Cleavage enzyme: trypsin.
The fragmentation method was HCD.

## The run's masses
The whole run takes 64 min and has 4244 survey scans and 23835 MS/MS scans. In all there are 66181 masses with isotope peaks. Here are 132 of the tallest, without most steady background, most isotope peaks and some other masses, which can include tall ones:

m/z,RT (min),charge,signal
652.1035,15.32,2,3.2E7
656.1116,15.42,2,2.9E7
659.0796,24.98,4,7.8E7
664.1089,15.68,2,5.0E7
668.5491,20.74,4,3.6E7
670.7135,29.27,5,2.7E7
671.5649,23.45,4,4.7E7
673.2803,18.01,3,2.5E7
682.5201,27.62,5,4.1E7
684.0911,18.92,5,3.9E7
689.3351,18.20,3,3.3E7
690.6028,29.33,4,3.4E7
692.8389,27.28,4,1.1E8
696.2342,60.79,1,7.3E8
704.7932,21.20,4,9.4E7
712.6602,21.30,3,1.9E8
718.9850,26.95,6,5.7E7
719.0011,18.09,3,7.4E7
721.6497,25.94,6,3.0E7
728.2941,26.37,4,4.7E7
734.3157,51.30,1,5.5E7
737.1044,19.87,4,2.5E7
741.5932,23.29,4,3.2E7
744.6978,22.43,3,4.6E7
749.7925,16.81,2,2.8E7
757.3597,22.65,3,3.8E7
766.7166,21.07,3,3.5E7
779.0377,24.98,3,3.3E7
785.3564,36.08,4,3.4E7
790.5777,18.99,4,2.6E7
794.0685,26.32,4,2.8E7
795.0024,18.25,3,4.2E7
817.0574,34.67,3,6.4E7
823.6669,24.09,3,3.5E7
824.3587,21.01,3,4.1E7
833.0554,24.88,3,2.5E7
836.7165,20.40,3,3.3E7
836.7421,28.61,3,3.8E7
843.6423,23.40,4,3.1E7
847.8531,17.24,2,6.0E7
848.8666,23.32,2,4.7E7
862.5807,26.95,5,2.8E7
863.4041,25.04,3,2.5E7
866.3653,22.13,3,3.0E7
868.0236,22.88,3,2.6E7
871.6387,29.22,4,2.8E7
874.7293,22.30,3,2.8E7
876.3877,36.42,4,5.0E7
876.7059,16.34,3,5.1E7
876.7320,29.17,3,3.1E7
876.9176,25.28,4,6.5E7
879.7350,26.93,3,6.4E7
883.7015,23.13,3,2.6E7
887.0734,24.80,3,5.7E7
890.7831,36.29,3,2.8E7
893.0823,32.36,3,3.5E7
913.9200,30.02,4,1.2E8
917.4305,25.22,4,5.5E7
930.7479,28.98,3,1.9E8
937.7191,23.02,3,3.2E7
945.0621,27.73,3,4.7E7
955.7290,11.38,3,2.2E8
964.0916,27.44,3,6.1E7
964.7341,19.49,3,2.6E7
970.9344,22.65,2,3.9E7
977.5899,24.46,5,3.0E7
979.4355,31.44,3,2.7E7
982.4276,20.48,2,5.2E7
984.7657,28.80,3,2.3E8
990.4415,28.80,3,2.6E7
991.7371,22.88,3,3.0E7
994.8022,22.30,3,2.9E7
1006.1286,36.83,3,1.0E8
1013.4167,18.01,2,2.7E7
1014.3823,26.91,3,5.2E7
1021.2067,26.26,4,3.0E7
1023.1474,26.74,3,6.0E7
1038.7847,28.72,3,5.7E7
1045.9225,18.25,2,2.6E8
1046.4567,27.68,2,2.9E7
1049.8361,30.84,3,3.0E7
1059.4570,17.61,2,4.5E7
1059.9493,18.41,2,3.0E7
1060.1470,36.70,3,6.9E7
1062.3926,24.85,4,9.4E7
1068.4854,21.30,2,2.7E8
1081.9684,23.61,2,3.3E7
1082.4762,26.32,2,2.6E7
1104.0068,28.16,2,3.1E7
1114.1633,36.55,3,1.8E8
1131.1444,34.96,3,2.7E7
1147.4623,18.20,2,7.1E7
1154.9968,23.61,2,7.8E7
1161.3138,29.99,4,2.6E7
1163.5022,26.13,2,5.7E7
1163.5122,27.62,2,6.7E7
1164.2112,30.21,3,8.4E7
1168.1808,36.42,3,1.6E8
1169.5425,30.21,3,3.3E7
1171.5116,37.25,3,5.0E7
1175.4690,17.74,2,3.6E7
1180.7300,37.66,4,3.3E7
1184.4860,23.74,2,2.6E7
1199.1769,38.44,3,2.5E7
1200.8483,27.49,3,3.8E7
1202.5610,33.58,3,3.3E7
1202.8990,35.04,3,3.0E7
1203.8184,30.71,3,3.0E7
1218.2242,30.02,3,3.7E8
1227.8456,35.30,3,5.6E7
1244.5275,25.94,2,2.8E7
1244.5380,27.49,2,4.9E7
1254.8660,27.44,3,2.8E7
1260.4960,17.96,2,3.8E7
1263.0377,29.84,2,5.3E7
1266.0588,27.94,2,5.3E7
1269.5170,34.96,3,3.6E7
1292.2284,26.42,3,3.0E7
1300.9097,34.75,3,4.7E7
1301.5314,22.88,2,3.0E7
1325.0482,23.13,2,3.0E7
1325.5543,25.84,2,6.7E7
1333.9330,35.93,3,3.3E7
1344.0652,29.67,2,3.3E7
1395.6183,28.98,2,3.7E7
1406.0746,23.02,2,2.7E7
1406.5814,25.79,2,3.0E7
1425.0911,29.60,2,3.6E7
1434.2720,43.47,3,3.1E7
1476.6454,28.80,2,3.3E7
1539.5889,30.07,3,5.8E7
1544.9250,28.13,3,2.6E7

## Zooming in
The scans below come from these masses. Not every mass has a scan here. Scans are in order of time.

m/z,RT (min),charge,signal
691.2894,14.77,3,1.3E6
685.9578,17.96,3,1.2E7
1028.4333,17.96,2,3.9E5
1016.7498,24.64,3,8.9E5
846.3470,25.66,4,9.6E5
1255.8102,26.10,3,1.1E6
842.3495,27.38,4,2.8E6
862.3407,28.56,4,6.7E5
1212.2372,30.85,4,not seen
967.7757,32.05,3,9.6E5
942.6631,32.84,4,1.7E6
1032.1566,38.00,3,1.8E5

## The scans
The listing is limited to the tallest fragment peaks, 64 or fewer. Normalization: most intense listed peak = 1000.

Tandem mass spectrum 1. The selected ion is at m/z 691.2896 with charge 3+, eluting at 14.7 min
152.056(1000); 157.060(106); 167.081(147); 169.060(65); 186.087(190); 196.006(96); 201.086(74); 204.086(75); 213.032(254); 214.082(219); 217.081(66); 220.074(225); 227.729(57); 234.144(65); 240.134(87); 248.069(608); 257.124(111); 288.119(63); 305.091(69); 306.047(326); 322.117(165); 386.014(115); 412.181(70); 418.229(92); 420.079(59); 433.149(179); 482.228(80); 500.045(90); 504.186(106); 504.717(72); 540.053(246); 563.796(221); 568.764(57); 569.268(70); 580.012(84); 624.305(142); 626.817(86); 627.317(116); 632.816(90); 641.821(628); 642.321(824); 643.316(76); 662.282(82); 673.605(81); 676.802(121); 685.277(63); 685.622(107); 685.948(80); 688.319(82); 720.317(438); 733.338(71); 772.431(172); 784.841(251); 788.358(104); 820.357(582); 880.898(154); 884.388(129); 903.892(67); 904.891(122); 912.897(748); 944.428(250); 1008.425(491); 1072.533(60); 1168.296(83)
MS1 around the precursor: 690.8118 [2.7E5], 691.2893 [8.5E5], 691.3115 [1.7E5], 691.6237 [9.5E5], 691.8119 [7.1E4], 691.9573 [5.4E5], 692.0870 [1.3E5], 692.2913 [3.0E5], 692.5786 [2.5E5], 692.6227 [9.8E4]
Ions assigned: 220.074 = a2; 234.144 = y2; 248.069 = b2; 257.124 = GQA internal; 288.119 = AES internal; 305.091 = b3; 412.181 = PNAE internal; 418.229 = y4-CH4SO; 433.149 = b4; 482.228 = y4; 504.186 = b5; 504.717 = y9(2+); 568.764 = y10(2+); 569.268 = y10(2+) isotope; 662.282 = y18(3+); 676.802 = y12(2+); 685.277 = p-H2O(3+); 688.319 = y13-CH4SO(2+); 720.317 = y13(2+); 733.338 = y7-CH4SO; 784.841 = y14(2+); 788.358 = y15-CH4SO(2+); 820.357 = y15(2+); 880.898 = y17-CH4SO(2+); 884.388 = y16(2+); 903.892 = y17-H2O(2+); 912.897 = y17(2+); 944.428 = y9-CH4SO; 1008.425 = y9
Leading candidate: SC[Carbamidomethyl]GQAESSEKPNAEDM[Oxidation]TSK
Estimated probability: 95%

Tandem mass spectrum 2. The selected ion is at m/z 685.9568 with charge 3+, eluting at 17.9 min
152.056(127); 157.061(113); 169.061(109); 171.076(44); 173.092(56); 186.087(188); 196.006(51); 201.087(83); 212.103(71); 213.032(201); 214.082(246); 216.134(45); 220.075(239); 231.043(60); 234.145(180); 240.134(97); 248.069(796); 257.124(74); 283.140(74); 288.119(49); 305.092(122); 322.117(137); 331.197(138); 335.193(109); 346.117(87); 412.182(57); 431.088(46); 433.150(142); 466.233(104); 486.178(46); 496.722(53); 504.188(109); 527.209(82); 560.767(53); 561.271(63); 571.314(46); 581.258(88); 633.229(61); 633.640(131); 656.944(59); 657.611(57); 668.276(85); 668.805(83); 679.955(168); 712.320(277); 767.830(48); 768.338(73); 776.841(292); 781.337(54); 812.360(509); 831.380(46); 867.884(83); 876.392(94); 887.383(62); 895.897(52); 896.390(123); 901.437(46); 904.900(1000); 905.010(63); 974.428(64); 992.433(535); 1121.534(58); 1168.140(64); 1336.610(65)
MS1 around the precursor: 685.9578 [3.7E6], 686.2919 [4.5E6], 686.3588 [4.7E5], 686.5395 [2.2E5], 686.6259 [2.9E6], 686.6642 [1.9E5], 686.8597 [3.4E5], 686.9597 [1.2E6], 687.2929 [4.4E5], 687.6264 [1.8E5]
Compared with scan 1, this peptide measures about 16.00 Da lighter. The peaks in common include scan 1's b2, b3, b4, b5 and y2. Moved by the same mass, divided by the ion's charge: scan 1's y4 to 466.233, y9 to 992.433, y9(2+) to 496.722, y10(2+) to 560.767, y12(2+) to 668.805.
Ions assigned: 173.092 = AE-CO internal; 186.087 = GQ internal; 201.087 = AE internal; 212.103 = PN internal; 216.134 = y2-H2O; 220.075 = a2; 234.145 = y2; 248.069 = b2; 257.124 = GQA internal; 283.140 = PNA internal; 288.119 = AES internal; 305.092 = b3; 335.193 = y3; 346.117 = C[Carbamidomethyl]GQ internal; 412.182 = PNAE internal; 433.150 = b4; 466.233 = y4; 486.178 = b5-H2O; 496.722 = y9(2+); 504.188 = b5; 527.209 = PNAED internal; 560.767 = y10(2+); 561.271 = y10(2+) isotope; 581.258 = y5; 633.229 = b6; 656.944 = y18(3+); 668.805 = y12(2+); 679.955 = p-H2O(3+); 712.320 = y13(2+); 767.830 = y14-H2O(2+); 768.338 = y14-H2O(2+) isotope; 776.841 = y14(2+); 781.337 = y7; 812.360 = y15(2+); 867.884 = y16-NH3(2+); 876.392 = y16(2+); 895.897 = y17-H2O(2+); 896.390 = y17-NH3(2+); 904.900 = y17(2+); 974.428 = y9-H2O; 992.433 = y9; 1336.610 = y12
Leading candidate: SC[Carbamidomethyl]GQAESSEKPNAEDMTSK
Estimated probability: 99%

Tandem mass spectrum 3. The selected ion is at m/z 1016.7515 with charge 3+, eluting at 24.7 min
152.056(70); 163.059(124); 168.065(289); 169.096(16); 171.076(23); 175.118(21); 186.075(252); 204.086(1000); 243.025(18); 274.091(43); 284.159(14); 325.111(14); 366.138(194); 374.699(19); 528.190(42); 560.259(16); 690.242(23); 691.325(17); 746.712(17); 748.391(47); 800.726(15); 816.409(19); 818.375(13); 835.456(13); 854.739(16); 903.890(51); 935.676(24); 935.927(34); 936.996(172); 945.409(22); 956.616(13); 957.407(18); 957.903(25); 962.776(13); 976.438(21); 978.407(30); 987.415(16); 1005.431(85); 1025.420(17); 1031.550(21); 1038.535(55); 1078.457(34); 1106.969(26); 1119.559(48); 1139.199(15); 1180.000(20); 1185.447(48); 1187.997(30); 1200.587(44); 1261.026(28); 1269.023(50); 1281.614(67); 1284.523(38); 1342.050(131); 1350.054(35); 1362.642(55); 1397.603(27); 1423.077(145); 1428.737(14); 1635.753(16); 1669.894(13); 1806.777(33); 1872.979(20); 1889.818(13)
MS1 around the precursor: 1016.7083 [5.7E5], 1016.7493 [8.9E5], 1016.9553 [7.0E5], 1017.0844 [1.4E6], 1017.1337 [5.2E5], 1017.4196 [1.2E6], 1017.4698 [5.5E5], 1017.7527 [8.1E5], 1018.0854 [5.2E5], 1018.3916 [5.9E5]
Ions assigned: 168.065 = HexNAc-2H2O oxonium; 175.118 = y1; 186.075 = HexNAc-H2O oxonium; 204.086 = HexNAc oxonium; 366.138 = HexHexNAc oxonium; 528.190 = Hex2HexNAc oxonium; 560.259 = y5; 903.890 = Y0(2+); 1005.431 = Y1(2+); 1025.420 = y9; 1078.457 = Y1+Fuc(2+); 1106.969 = Y2(2+); 1180.000 = Y2+Fuc(2+); 1185.447 = y10; 1187.997 = Y3(2+); 1269.023 = Y4(2+); 1284.523 = y11; 1350.054 = Y5(2+); 1397.603 = y12; 1806.777 = Y0
Leading candidate: N[Glycan:HexNAc3Hex3Fuc1]ASHLVC[Carbamidomethyl]SAC[Carbamidomethyl]FGPC[Carbamidomethyl]AR
Estimated probability: 90%

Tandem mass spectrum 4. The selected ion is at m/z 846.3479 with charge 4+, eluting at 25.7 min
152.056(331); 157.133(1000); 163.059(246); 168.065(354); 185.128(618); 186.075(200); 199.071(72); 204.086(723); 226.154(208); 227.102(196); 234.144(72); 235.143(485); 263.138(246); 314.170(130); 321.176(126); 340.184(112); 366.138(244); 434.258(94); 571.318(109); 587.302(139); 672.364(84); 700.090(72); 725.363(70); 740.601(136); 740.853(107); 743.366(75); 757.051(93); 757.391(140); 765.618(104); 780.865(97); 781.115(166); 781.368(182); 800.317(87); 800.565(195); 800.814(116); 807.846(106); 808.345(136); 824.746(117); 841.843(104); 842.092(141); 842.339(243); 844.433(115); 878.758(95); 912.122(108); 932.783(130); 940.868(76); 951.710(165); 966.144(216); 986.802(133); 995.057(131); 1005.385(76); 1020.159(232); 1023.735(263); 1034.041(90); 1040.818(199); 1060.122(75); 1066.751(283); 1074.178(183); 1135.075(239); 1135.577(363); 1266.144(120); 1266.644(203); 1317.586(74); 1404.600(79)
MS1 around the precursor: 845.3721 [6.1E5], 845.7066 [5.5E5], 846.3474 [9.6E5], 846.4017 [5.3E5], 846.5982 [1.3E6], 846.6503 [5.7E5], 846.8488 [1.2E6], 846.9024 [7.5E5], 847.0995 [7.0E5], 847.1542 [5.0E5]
Ions assigned: 157.133 = a2; 185.128 = b2; 234.144 = y2; 314.170 = b3; 321.176 = y3; 434.258 = y4; 571.318 = y5; 672.364 = y6; 743.366 = b7; 800.317 = y28(4+); 800.565 = y28(4+) isotope; 800.814 = y28(4+) 2nd isotope; 841.843 = p-H2O(4+); 842.092 = p-NH3(4+); 842.339 = p-NH3(4+) isotope; 940.868 = y17(2+); 951.710 = y25(3+); 1005.385 = y18(2+); 1023.735 = y27(3+); 1066.751 = y28(3+); 1404.600 = y13
Leading candidate: ALESEGRPEEQM[Oxidation]ESDNC[Carbamidomethyl]SGGDDDWTHLSSK
Estimated probability: 60%
Could also be: ALESEGRP[Oxidation]EEQMESDNC[Carbamidomethyl]SGGDDDWTHLSSK, probability 30%
The fragments leave the site open.

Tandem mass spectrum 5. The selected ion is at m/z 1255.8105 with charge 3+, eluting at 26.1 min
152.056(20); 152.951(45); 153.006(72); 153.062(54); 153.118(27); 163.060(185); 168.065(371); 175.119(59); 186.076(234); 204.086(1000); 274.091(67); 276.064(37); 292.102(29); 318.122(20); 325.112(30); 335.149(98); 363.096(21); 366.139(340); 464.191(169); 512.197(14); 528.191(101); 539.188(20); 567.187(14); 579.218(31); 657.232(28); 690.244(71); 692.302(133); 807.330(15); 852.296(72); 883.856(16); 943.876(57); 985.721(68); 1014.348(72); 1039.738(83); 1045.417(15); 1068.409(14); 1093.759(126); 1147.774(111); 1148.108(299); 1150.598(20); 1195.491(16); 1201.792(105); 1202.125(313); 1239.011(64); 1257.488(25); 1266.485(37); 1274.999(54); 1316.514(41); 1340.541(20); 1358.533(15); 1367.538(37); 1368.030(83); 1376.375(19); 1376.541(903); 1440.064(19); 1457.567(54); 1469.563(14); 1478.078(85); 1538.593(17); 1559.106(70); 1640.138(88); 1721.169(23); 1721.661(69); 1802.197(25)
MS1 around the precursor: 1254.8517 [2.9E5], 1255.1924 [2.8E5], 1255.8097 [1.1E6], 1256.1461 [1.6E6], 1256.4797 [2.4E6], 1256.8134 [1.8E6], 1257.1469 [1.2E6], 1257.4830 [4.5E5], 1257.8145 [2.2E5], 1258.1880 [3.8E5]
Ions assigned: 168.065 = HexNAc-2H2O oxonium; 175.119 = y1; 186.076 = HexNAc-H2O oxonium; 204.086 = HexNAc oxonium; 276.064 = b2; 318.122 = y2-NH3; 335.149 = y2; 363.096 = b3; 366.139 = HexHexNAc oxonium; 464.191 = y3; 528.191 = Hex2HexNAc oxonium; 539.188 = a5; 567.187 = b5; 579.218 = y4; 692.302 = y5; 807.330 = y6; 985.721 = Y2(3+); 1039.738 = Y3(3+); 1068.409 = y8; 1093.759 = Y4(3+); 1147.774 = Y5(3+); 1148.108 = Y5(3+) isotope; 1274.999 = Y0(2+); 1376.541 = Y1(2+); 1478.078 = Y2(2+); 1559.106 = Y3(2+); 1640.138 = Y4(2+); 1721.169 = Y5(2+); 1721.661 = Y5(2+) isotope
Leading candidate: C[Carbamidomethyl]DSGFALDSEERNC[Carbamidomethyl]TDIDEC[Carbamidomethyl]R with an N-glycan of about 1216 Da, composition not settled
Estimated probability: 90%

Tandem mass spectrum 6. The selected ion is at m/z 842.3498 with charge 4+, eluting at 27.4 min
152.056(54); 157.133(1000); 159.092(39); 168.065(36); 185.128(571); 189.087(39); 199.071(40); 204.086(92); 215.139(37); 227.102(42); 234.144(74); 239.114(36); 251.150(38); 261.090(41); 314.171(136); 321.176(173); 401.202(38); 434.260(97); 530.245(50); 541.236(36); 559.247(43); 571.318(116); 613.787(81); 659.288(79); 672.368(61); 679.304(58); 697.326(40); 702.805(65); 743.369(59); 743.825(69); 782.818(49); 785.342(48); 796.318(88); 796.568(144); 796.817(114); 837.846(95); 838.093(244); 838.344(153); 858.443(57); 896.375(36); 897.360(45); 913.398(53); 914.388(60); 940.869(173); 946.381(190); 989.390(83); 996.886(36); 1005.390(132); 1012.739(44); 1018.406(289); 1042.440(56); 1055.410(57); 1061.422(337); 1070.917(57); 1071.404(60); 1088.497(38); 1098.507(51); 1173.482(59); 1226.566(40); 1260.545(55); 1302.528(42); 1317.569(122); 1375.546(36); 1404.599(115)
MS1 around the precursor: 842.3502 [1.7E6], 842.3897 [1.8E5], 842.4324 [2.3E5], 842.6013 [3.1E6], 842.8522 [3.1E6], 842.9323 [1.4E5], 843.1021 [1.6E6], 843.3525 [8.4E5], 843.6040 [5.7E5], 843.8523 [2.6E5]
Ions assigned: 157.133 = a2; 159.092 = immonium W; 185.128 = b2; 227.102 = PE internal; 234.144 = y2; 239.114 = TH internal; 251.150 = HL internal; 261.090 = ME internal; 314.171 = b3; 321.176 = y3; 401.202 = b4; 434.260 = y4; 530.245 = b5; 571.318 = y5; 613.787 = b11(2+); 659.288 = y12(2+); 672.368 = y6; 679.304 = b12(2+); 702.805 = y13(2+); 743.369 = b7; 743.825 = b13(2+); 782.818 = y14(2+); 796.318 = y28(4+); 796.568 = y28(4+) isotope; 796.817 = y28(4+) 2nd isotope; 837.846 = p-H2O(4+); 838.093 = p-NH3(4+); 838.344 = p-NH3(4+) isotope; 858.443 = y7; 897.360 = y16(2+); 940.869 = y17(2+); 946.381 = y25(3+); 989.390 = y26(3+); 996.886 = y18-NH3(2+); 1005.390 = y18(2+); 1018.406 = y27(3+); 1061.422 = y28(3+); 1070.917 = y19(2+); 1088.497 = y9; 1098.507 = b10; 1226.566 = b11; 1260.545 = y11; 1317.569 = y12; 1404.599 = y13
Leading candidate: ALESEGRPEEQMESDNC[Carbamidomethyl]SGGDDDWTHLSSK
Estimated probability: 99%

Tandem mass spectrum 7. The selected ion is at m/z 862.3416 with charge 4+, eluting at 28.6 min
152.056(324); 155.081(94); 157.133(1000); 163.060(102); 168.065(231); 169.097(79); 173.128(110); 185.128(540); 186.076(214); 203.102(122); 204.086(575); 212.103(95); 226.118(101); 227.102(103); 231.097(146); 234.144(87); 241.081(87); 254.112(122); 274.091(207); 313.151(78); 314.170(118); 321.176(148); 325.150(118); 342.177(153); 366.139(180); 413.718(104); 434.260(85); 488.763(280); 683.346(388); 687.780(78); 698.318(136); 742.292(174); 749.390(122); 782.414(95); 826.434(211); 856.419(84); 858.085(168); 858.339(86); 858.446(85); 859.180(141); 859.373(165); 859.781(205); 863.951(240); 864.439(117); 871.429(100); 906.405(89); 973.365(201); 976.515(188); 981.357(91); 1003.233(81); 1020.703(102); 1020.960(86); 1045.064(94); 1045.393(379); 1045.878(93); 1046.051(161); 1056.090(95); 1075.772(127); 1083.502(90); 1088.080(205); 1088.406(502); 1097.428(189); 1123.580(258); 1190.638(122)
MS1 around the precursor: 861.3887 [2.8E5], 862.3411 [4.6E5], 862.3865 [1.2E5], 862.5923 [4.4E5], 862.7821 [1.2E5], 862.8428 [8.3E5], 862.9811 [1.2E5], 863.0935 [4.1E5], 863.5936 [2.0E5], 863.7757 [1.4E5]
Ions assigned: 157.133 = a2; 185.128 = b2; 234.144 = y2; 314.170 = b3; 321.176 = y3; 434.260 = y4; 858.085 = p-NH3(4+); 858.339 = p-NH3(4+) isotope; 858.446 = y7; 1045.064 = y27(3+); 1088.080 = y28(3+); 1088.406 = y28(3+) isotope
Leading candidate: ALES[Phospho]EGRPEEQMESDNC[Carbamidomethyl]SGGDDDWTHLSSK
Estimated probability: 25%
Could also be: ALESEGRPEEQMESDNC[Carbamidomethyl]S[Phospho]GGDDDWTHLSSK, probability 20%; ALESEGRPEEQMES[Phospho]DNC[Carbamidomethyl]SGGDDDWTHLSSK, probability 15%; another sequence or form, probability 40%
The fragments leave the site open.

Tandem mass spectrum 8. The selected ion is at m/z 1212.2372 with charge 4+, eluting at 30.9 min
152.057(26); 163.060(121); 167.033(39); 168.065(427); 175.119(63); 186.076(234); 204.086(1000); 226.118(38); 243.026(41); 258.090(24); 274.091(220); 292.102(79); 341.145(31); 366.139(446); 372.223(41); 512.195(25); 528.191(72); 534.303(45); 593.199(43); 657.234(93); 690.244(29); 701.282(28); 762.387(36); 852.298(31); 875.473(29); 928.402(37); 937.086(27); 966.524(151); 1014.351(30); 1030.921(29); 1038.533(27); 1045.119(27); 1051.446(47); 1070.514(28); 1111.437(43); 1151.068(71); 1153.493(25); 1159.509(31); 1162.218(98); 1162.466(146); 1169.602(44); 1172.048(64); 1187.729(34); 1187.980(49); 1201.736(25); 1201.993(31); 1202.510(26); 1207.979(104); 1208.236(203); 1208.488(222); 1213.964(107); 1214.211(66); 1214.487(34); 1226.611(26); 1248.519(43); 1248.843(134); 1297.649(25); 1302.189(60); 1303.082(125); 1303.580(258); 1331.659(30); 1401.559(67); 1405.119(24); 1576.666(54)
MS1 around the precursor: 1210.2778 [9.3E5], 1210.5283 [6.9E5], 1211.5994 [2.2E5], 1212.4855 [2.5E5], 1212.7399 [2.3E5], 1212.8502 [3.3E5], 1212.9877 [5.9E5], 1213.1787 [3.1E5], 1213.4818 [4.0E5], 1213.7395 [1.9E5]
Ions assigned: nothing assigned
Leading candidate: unidentified

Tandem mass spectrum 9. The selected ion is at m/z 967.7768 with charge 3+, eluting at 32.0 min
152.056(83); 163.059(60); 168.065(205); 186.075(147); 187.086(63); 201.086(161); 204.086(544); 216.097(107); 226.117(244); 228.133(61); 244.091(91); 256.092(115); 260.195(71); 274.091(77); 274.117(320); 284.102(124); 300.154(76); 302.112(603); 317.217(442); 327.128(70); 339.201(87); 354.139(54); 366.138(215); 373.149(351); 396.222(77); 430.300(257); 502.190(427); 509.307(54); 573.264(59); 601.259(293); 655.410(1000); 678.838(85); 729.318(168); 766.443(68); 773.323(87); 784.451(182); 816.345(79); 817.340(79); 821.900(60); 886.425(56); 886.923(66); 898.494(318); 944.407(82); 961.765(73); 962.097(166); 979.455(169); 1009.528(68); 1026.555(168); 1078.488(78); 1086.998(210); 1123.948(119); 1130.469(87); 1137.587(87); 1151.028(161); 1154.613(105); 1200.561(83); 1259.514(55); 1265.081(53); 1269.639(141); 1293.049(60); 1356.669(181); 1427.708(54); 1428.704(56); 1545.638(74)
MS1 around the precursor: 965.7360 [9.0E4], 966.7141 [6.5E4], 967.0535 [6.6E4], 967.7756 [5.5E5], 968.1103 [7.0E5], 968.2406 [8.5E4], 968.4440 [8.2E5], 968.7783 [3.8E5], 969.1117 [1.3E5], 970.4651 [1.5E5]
Ions assigned: 201.086 = AE internal; 216.097 = QS internal; 226.117 = PQ internal; 228.133 = VQ internal; 244.091 = DQ internal; 260.195 = y2; 274.117 = a2; 284.102 = b2-H2O; 300.154 = AEV internal; 302.112 = b2; 317.217 = y3; 339.201 = PQL internal; 373.149 = b3; 396.222 = PQLG internal; 430.300 = y4; 502.190 = b4; 509.307 = PQLGL internal; 573.264 = a5; 601.259 = b5; 655.410 = y6; 678.838 = y12(2+); 729.318 = b6; 766.443 = y7-H2O; 784.451 = y7; 816.345 = b7; 821.900 = y15(2+); 886.425 = y16(2+); 886.923 = y16(2+) isotope; 898.494 = y8; 944.407 = b8; 961.765 = p-H2O(3+); 962.097 = p-NH3(3+); 979.455 = y18(2+); 1009.528 = y9-NH3; 1026.555 = y9; 1078.488 = y20-NH3(2+); 1086.998 = y20(2+); 1130.469 = b10; 1137.587 = y10-NH3; 1151.028 = y21(2+); 1154.613 = y10; 1200.561 = y22(2+); 1259.514 = b11; 1265.081 = y23(2+); 1269.639 = y11; 1356.669 = y12; 1427.708 = y13; 1428.704 = y13 isotope; 1545.638 = b14
Leading candidate: DWAEVQSQGEETNASDQQNEPQLGLK
Estimated probability: 99%

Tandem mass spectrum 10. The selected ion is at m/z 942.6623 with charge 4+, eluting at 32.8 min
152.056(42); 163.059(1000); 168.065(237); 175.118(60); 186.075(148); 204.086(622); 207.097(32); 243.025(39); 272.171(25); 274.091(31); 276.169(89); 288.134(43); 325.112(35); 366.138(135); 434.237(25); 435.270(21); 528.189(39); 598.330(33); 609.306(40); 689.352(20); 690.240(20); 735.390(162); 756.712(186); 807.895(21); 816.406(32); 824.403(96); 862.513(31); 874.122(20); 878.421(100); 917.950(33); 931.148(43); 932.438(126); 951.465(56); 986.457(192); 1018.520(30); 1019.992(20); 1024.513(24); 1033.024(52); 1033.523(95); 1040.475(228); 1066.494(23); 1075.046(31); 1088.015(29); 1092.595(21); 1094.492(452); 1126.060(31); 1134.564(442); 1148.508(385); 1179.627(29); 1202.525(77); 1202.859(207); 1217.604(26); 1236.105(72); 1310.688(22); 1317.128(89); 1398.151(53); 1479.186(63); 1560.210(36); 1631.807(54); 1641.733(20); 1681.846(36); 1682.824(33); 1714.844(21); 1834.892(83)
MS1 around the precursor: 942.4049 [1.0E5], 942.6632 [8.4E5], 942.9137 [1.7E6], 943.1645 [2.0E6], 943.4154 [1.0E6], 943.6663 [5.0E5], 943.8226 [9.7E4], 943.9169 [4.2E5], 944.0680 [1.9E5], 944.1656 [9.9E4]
Ions assigned: nothing assigned
Leading candidate: no confident match

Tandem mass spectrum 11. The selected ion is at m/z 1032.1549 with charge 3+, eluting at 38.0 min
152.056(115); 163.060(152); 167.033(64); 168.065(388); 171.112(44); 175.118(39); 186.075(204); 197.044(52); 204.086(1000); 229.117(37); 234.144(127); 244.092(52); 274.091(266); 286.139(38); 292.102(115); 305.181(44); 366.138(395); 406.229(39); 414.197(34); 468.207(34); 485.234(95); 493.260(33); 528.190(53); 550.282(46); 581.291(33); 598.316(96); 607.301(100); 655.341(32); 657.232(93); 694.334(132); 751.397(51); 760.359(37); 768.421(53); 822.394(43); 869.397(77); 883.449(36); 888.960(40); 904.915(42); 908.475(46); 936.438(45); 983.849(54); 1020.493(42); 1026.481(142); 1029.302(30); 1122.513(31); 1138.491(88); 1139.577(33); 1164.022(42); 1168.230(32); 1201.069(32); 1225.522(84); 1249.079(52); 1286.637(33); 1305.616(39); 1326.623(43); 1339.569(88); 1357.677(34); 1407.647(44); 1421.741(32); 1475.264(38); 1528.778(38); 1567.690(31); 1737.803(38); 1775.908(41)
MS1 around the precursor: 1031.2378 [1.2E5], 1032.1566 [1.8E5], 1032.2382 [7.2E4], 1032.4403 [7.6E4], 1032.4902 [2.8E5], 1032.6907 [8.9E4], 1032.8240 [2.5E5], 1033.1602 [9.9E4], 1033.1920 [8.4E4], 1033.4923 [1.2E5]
Ions assigned: 171.112 = b2; 234.144 = y2; 286.139 = GLD internal; 305.181 = y3; 406.229 = y4; 414.197 = b4; 468.207 = b5-NH3; 485.234 = b5; 493.260 = y5; 550.282 = y6; 581.291 = b6-NH3; 598.316 = b6; 607.301 = y7; 655.341 = b7; 694.334 = y8; 751.397 = b8-NH3; 768.421 = b8; 822.394 = y9; 869.397 = y18(2+); 883.449 = b9; 904.915 = y19(2+); 936.438 = y10; 1026.481 = p-NH3(3+); 1138.491 = y12; 1139.577 = b11; 1164.022 = y23(2+); 1225.522 = y13; 1249.079 = y25(2+); 1286.637 = b12; 1305.616 = y26(2+); 1339.569 = y14; 1357.677 = b13; 1567.690 = y16
Leading candidate: AVENALGLDQQFAGLDLNSSDNQSGGSTASK
Estimated probability: 99%

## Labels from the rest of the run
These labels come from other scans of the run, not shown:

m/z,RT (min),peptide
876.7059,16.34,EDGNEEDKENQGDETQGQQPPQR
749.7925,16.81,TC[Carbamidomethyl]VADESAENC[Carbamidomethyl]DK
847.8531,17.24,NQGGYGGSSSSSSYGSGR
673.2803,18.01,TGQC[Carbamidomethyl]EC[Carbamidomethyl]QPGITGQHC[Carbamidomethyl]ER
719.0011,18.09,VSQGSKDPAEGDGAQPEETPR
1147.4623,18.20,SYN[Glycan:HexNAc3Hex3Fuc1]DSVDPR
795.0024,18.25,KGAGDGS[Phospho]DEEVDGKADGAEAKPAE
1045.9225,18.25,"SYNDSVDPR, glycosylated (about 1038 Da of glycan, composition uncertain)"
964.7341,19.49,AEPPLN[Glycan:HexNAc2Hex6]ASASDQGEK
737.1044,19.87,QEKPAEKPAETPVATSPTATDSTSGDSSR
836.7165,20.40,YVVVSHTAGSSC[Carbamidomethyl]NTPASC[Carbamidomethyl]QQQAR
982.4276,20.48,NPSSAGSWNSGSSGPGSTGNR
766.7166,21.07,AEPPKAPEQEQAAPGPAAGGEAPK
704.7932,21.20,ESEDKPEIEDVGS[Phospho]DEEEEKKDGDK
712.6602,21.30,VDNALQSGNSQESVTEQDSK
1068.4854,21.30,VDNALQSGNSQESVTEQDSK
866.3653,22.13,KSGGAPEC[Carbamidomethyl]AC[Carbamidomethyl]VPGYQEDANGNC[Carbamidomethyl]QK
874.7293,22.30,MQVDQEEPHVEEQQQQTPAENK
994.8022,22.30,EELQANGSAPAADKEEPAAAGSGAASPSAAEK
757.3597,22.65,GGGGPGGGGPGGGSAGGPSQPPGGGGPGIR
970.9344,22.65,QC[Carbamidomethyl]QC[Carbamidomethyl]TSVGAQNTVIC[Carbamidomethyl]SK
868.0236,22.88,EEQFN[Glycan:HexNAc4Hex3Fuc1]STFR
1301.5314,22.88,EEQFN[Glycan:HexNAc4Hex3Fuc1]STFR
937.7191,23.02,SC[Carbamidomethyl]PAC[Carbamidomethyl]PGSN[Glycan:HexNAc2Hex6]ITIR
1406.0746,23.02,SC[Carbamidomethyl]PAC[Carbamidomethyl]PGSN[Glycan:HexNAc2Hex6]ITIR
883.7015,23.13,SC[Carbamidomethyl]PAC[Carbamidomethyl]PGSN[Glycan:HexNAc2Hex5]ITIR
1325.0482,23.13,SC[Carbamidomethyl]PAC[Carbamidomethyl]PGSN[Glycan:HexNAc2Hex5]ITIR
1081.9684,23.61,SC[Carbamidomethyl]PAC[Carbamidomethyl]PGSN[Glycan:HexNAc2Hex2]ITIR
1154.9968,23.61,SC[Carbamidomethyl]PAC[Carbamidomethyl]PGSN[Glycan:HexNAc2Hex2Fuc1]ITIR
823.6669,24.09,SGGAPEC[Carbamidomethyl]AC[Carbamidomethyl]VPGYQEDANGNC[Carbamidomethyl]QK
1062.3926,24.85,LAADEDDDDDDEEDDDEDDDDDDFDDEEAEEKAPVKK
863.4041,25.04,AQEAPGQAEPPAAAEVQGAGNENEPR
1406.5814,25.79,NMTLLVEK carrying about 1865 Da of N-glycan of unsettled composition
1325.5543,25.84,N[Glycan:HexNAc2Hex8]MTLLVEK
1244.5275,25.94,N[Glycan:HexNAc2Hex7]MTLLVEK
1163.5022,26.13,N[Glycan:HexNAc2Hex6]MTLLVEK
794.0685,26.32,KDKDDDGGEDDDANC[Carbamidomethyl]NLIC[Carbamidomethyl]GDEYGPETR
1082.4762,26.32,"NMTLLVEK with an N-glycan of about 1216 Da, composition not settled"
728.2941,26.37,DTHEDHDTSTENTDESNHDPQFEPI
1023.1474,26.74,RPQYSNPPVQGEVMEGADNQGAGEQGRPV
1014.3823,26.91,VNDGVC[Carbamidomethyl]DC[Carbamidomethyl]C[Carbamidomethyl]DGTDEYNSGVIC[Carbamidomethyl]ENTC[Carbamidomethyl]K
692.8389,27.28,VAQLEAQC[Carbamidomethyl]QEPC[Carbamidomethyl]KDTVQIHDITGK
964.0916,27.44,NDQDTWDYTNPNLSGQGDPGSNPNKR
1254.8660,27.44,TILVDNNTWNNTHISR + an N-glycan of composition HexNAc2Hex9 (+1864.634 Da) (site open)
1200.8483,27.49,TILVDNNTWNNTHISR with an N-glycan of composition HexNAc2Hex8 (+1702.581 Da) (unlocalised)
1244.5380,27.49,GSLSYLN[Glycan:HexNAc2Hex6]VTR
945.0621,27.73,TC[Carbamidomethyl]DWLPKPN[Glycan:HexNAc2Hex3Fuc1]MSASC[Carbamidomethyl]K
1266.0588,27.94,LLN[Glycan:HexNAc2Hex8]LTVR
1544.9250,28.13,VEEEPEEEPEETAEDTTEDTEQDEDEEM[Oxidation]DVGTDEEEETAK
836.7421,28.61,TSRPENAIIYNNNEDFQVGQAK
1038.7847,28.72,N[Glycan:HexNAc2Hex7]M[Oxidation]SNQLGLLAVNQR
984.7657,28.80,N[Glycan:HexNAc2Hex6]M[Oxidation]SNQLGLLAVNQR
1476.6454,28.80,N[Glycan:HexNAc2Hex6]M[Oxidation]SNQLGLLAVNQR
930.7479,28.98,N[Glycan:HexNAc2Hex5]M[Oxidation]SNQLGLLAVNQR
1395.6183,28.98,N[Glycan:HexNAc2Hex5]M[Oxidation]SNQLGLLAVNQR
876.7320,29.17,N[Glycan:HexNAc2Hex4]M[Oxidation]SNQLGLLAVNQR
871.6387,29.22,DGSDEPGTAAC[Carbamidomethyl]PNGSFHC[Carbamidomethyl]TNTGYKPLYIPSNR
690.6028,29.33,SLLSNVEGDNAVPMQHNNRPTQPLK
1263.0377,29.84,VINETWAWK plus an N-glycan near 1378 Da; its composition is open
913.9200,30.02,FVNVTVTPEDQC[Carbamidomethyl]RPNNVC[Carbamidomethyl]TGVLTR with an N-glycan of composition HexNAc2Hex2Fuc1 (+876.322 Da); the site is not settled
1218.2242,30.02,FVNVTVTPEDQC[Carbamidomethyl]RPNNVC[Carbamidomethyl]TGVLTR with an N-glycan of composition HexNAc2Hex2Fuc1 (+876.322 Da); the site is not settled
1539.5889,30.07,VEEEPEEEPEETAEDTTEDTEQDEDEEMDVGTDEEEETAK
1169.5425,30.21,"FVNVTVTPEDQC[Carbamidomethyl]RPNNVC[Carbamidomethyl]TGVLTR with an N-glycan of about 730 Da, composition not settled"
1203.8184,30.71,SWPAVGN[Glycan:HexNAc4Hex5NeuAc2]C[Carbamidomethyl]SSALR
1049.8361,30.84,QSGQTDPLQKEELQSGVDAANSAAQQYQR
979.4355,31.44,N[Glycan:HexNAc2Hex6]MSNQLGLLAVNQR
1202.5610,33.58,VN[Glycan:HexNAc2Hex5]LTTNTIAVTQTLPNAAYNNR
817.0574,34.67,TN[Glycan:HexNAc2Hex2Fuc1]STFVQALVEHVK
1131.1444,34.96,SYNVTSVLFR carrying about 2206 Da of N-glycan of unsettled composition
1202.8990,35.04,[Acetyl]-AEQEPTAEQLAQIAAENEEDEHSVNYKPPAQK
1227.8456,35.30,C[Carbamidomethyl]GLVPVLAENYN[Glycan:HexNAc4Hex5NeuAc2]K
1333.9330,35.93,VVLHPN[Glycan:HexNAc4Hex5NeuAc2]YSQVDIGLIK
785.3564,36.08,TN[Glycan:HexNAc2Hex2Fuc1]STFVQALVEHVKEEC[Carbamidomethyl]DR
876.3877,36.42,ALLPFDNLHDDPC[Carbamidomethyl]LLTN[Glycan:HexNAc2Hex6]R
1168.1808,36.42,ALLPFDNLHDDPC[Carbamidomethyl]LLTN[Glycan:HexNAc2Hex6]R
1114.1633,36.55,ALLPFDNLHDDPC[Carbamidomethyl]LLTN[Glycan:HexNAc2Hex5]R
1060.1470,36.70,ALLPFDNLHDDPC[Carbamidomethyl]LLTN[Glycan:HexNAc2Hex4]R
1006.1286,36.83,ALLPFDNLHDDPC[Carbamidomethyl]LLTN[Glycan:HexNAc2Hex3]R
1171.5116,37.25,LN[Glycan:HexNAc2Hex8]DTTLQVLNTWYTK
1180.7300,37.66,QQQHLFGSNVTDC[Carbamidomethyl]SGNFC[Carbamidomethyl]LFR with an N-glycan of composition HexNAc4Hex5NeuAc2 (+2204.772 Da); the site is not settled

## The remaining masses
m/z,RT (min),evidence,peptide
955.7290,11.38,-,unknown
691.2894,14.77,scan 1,SC[Carbamidomethyl]GQAESSEKPNAEDM[Oxidation]TSK
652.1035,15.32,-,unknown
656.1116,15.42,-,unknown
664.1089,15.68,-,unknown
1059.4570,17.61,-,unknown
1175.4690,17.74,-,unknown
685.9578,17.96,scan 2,SC[Carbamidomethyl]GQAESSEKPNAEDMTSK
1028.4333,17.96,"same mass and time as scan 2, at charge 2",SC[Carbamidomethyl]GQAESSEKPNAEDMTSK
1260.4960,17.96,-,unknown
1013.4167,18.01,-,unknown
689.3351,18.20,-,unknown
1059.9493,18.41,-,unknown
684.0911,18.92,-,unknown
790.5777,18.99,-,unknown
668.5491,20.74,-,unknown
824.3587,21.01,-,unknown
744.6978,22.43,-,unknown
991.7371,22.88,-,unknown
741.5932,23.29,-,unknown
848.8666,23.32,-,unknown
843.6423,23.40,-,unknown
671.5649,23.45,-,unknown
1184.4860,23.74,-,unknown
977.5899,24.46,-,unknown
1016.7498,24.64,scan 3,N[Glycan:HexNAc3Hex3Fuc1]ASHLVC[Carbamidomethyl]SAC[Carbamidomethyl]FGPC[Carbamidomethyl]AR
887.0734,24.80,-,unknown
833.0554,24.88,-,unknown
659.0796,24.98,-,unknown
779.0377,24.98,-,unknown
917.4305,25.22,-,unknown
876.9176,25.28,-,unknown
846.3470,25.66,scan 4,ALESEGRPEEQM[Oxidation]ESDNC[Carbamidomethyl]SGGDDDWTHLSSK (site uncertain)
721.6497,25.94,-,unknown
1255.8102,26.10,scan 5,C[Carbamidomethyl]DSGFALDSEERNC[Carbamidomethyl]TDIDEC[Carbamidomethyl]R plus an N-glycan near 1216 Da; its composition is open
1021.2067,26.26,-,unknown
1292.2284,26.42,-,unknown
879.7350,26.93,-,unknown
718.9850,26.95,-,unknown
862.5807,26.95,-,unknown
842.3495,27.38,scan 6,ALESEGRPEEQMESDNC[Carbamidomethyl]SGGDDDWTHLSSK
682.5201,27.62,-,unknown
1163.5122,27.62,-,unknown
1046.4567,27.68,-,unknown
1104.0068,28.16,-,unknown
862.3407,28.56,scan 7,ALES[Phospho]EGRPEEQMESDNC[Carbamidomethyl]SGGDDDWTHLSSK (only a guess)
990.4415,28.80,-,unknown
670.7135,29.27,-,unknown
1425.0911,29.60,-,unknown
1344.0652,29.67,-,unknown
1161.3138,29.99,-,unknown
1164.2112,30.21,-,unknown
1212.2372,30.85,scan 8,unknown
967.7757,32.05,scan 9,DWAEVQSQGEETNASDQQNEPQLGLK
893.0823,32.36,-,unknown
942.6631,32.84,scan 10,unknown
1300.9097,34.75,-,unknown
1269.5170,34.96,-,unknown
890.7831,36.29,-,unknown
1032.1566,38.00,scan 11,AVENALGLDQQFAGLDLNSSDNQSGGSTASK
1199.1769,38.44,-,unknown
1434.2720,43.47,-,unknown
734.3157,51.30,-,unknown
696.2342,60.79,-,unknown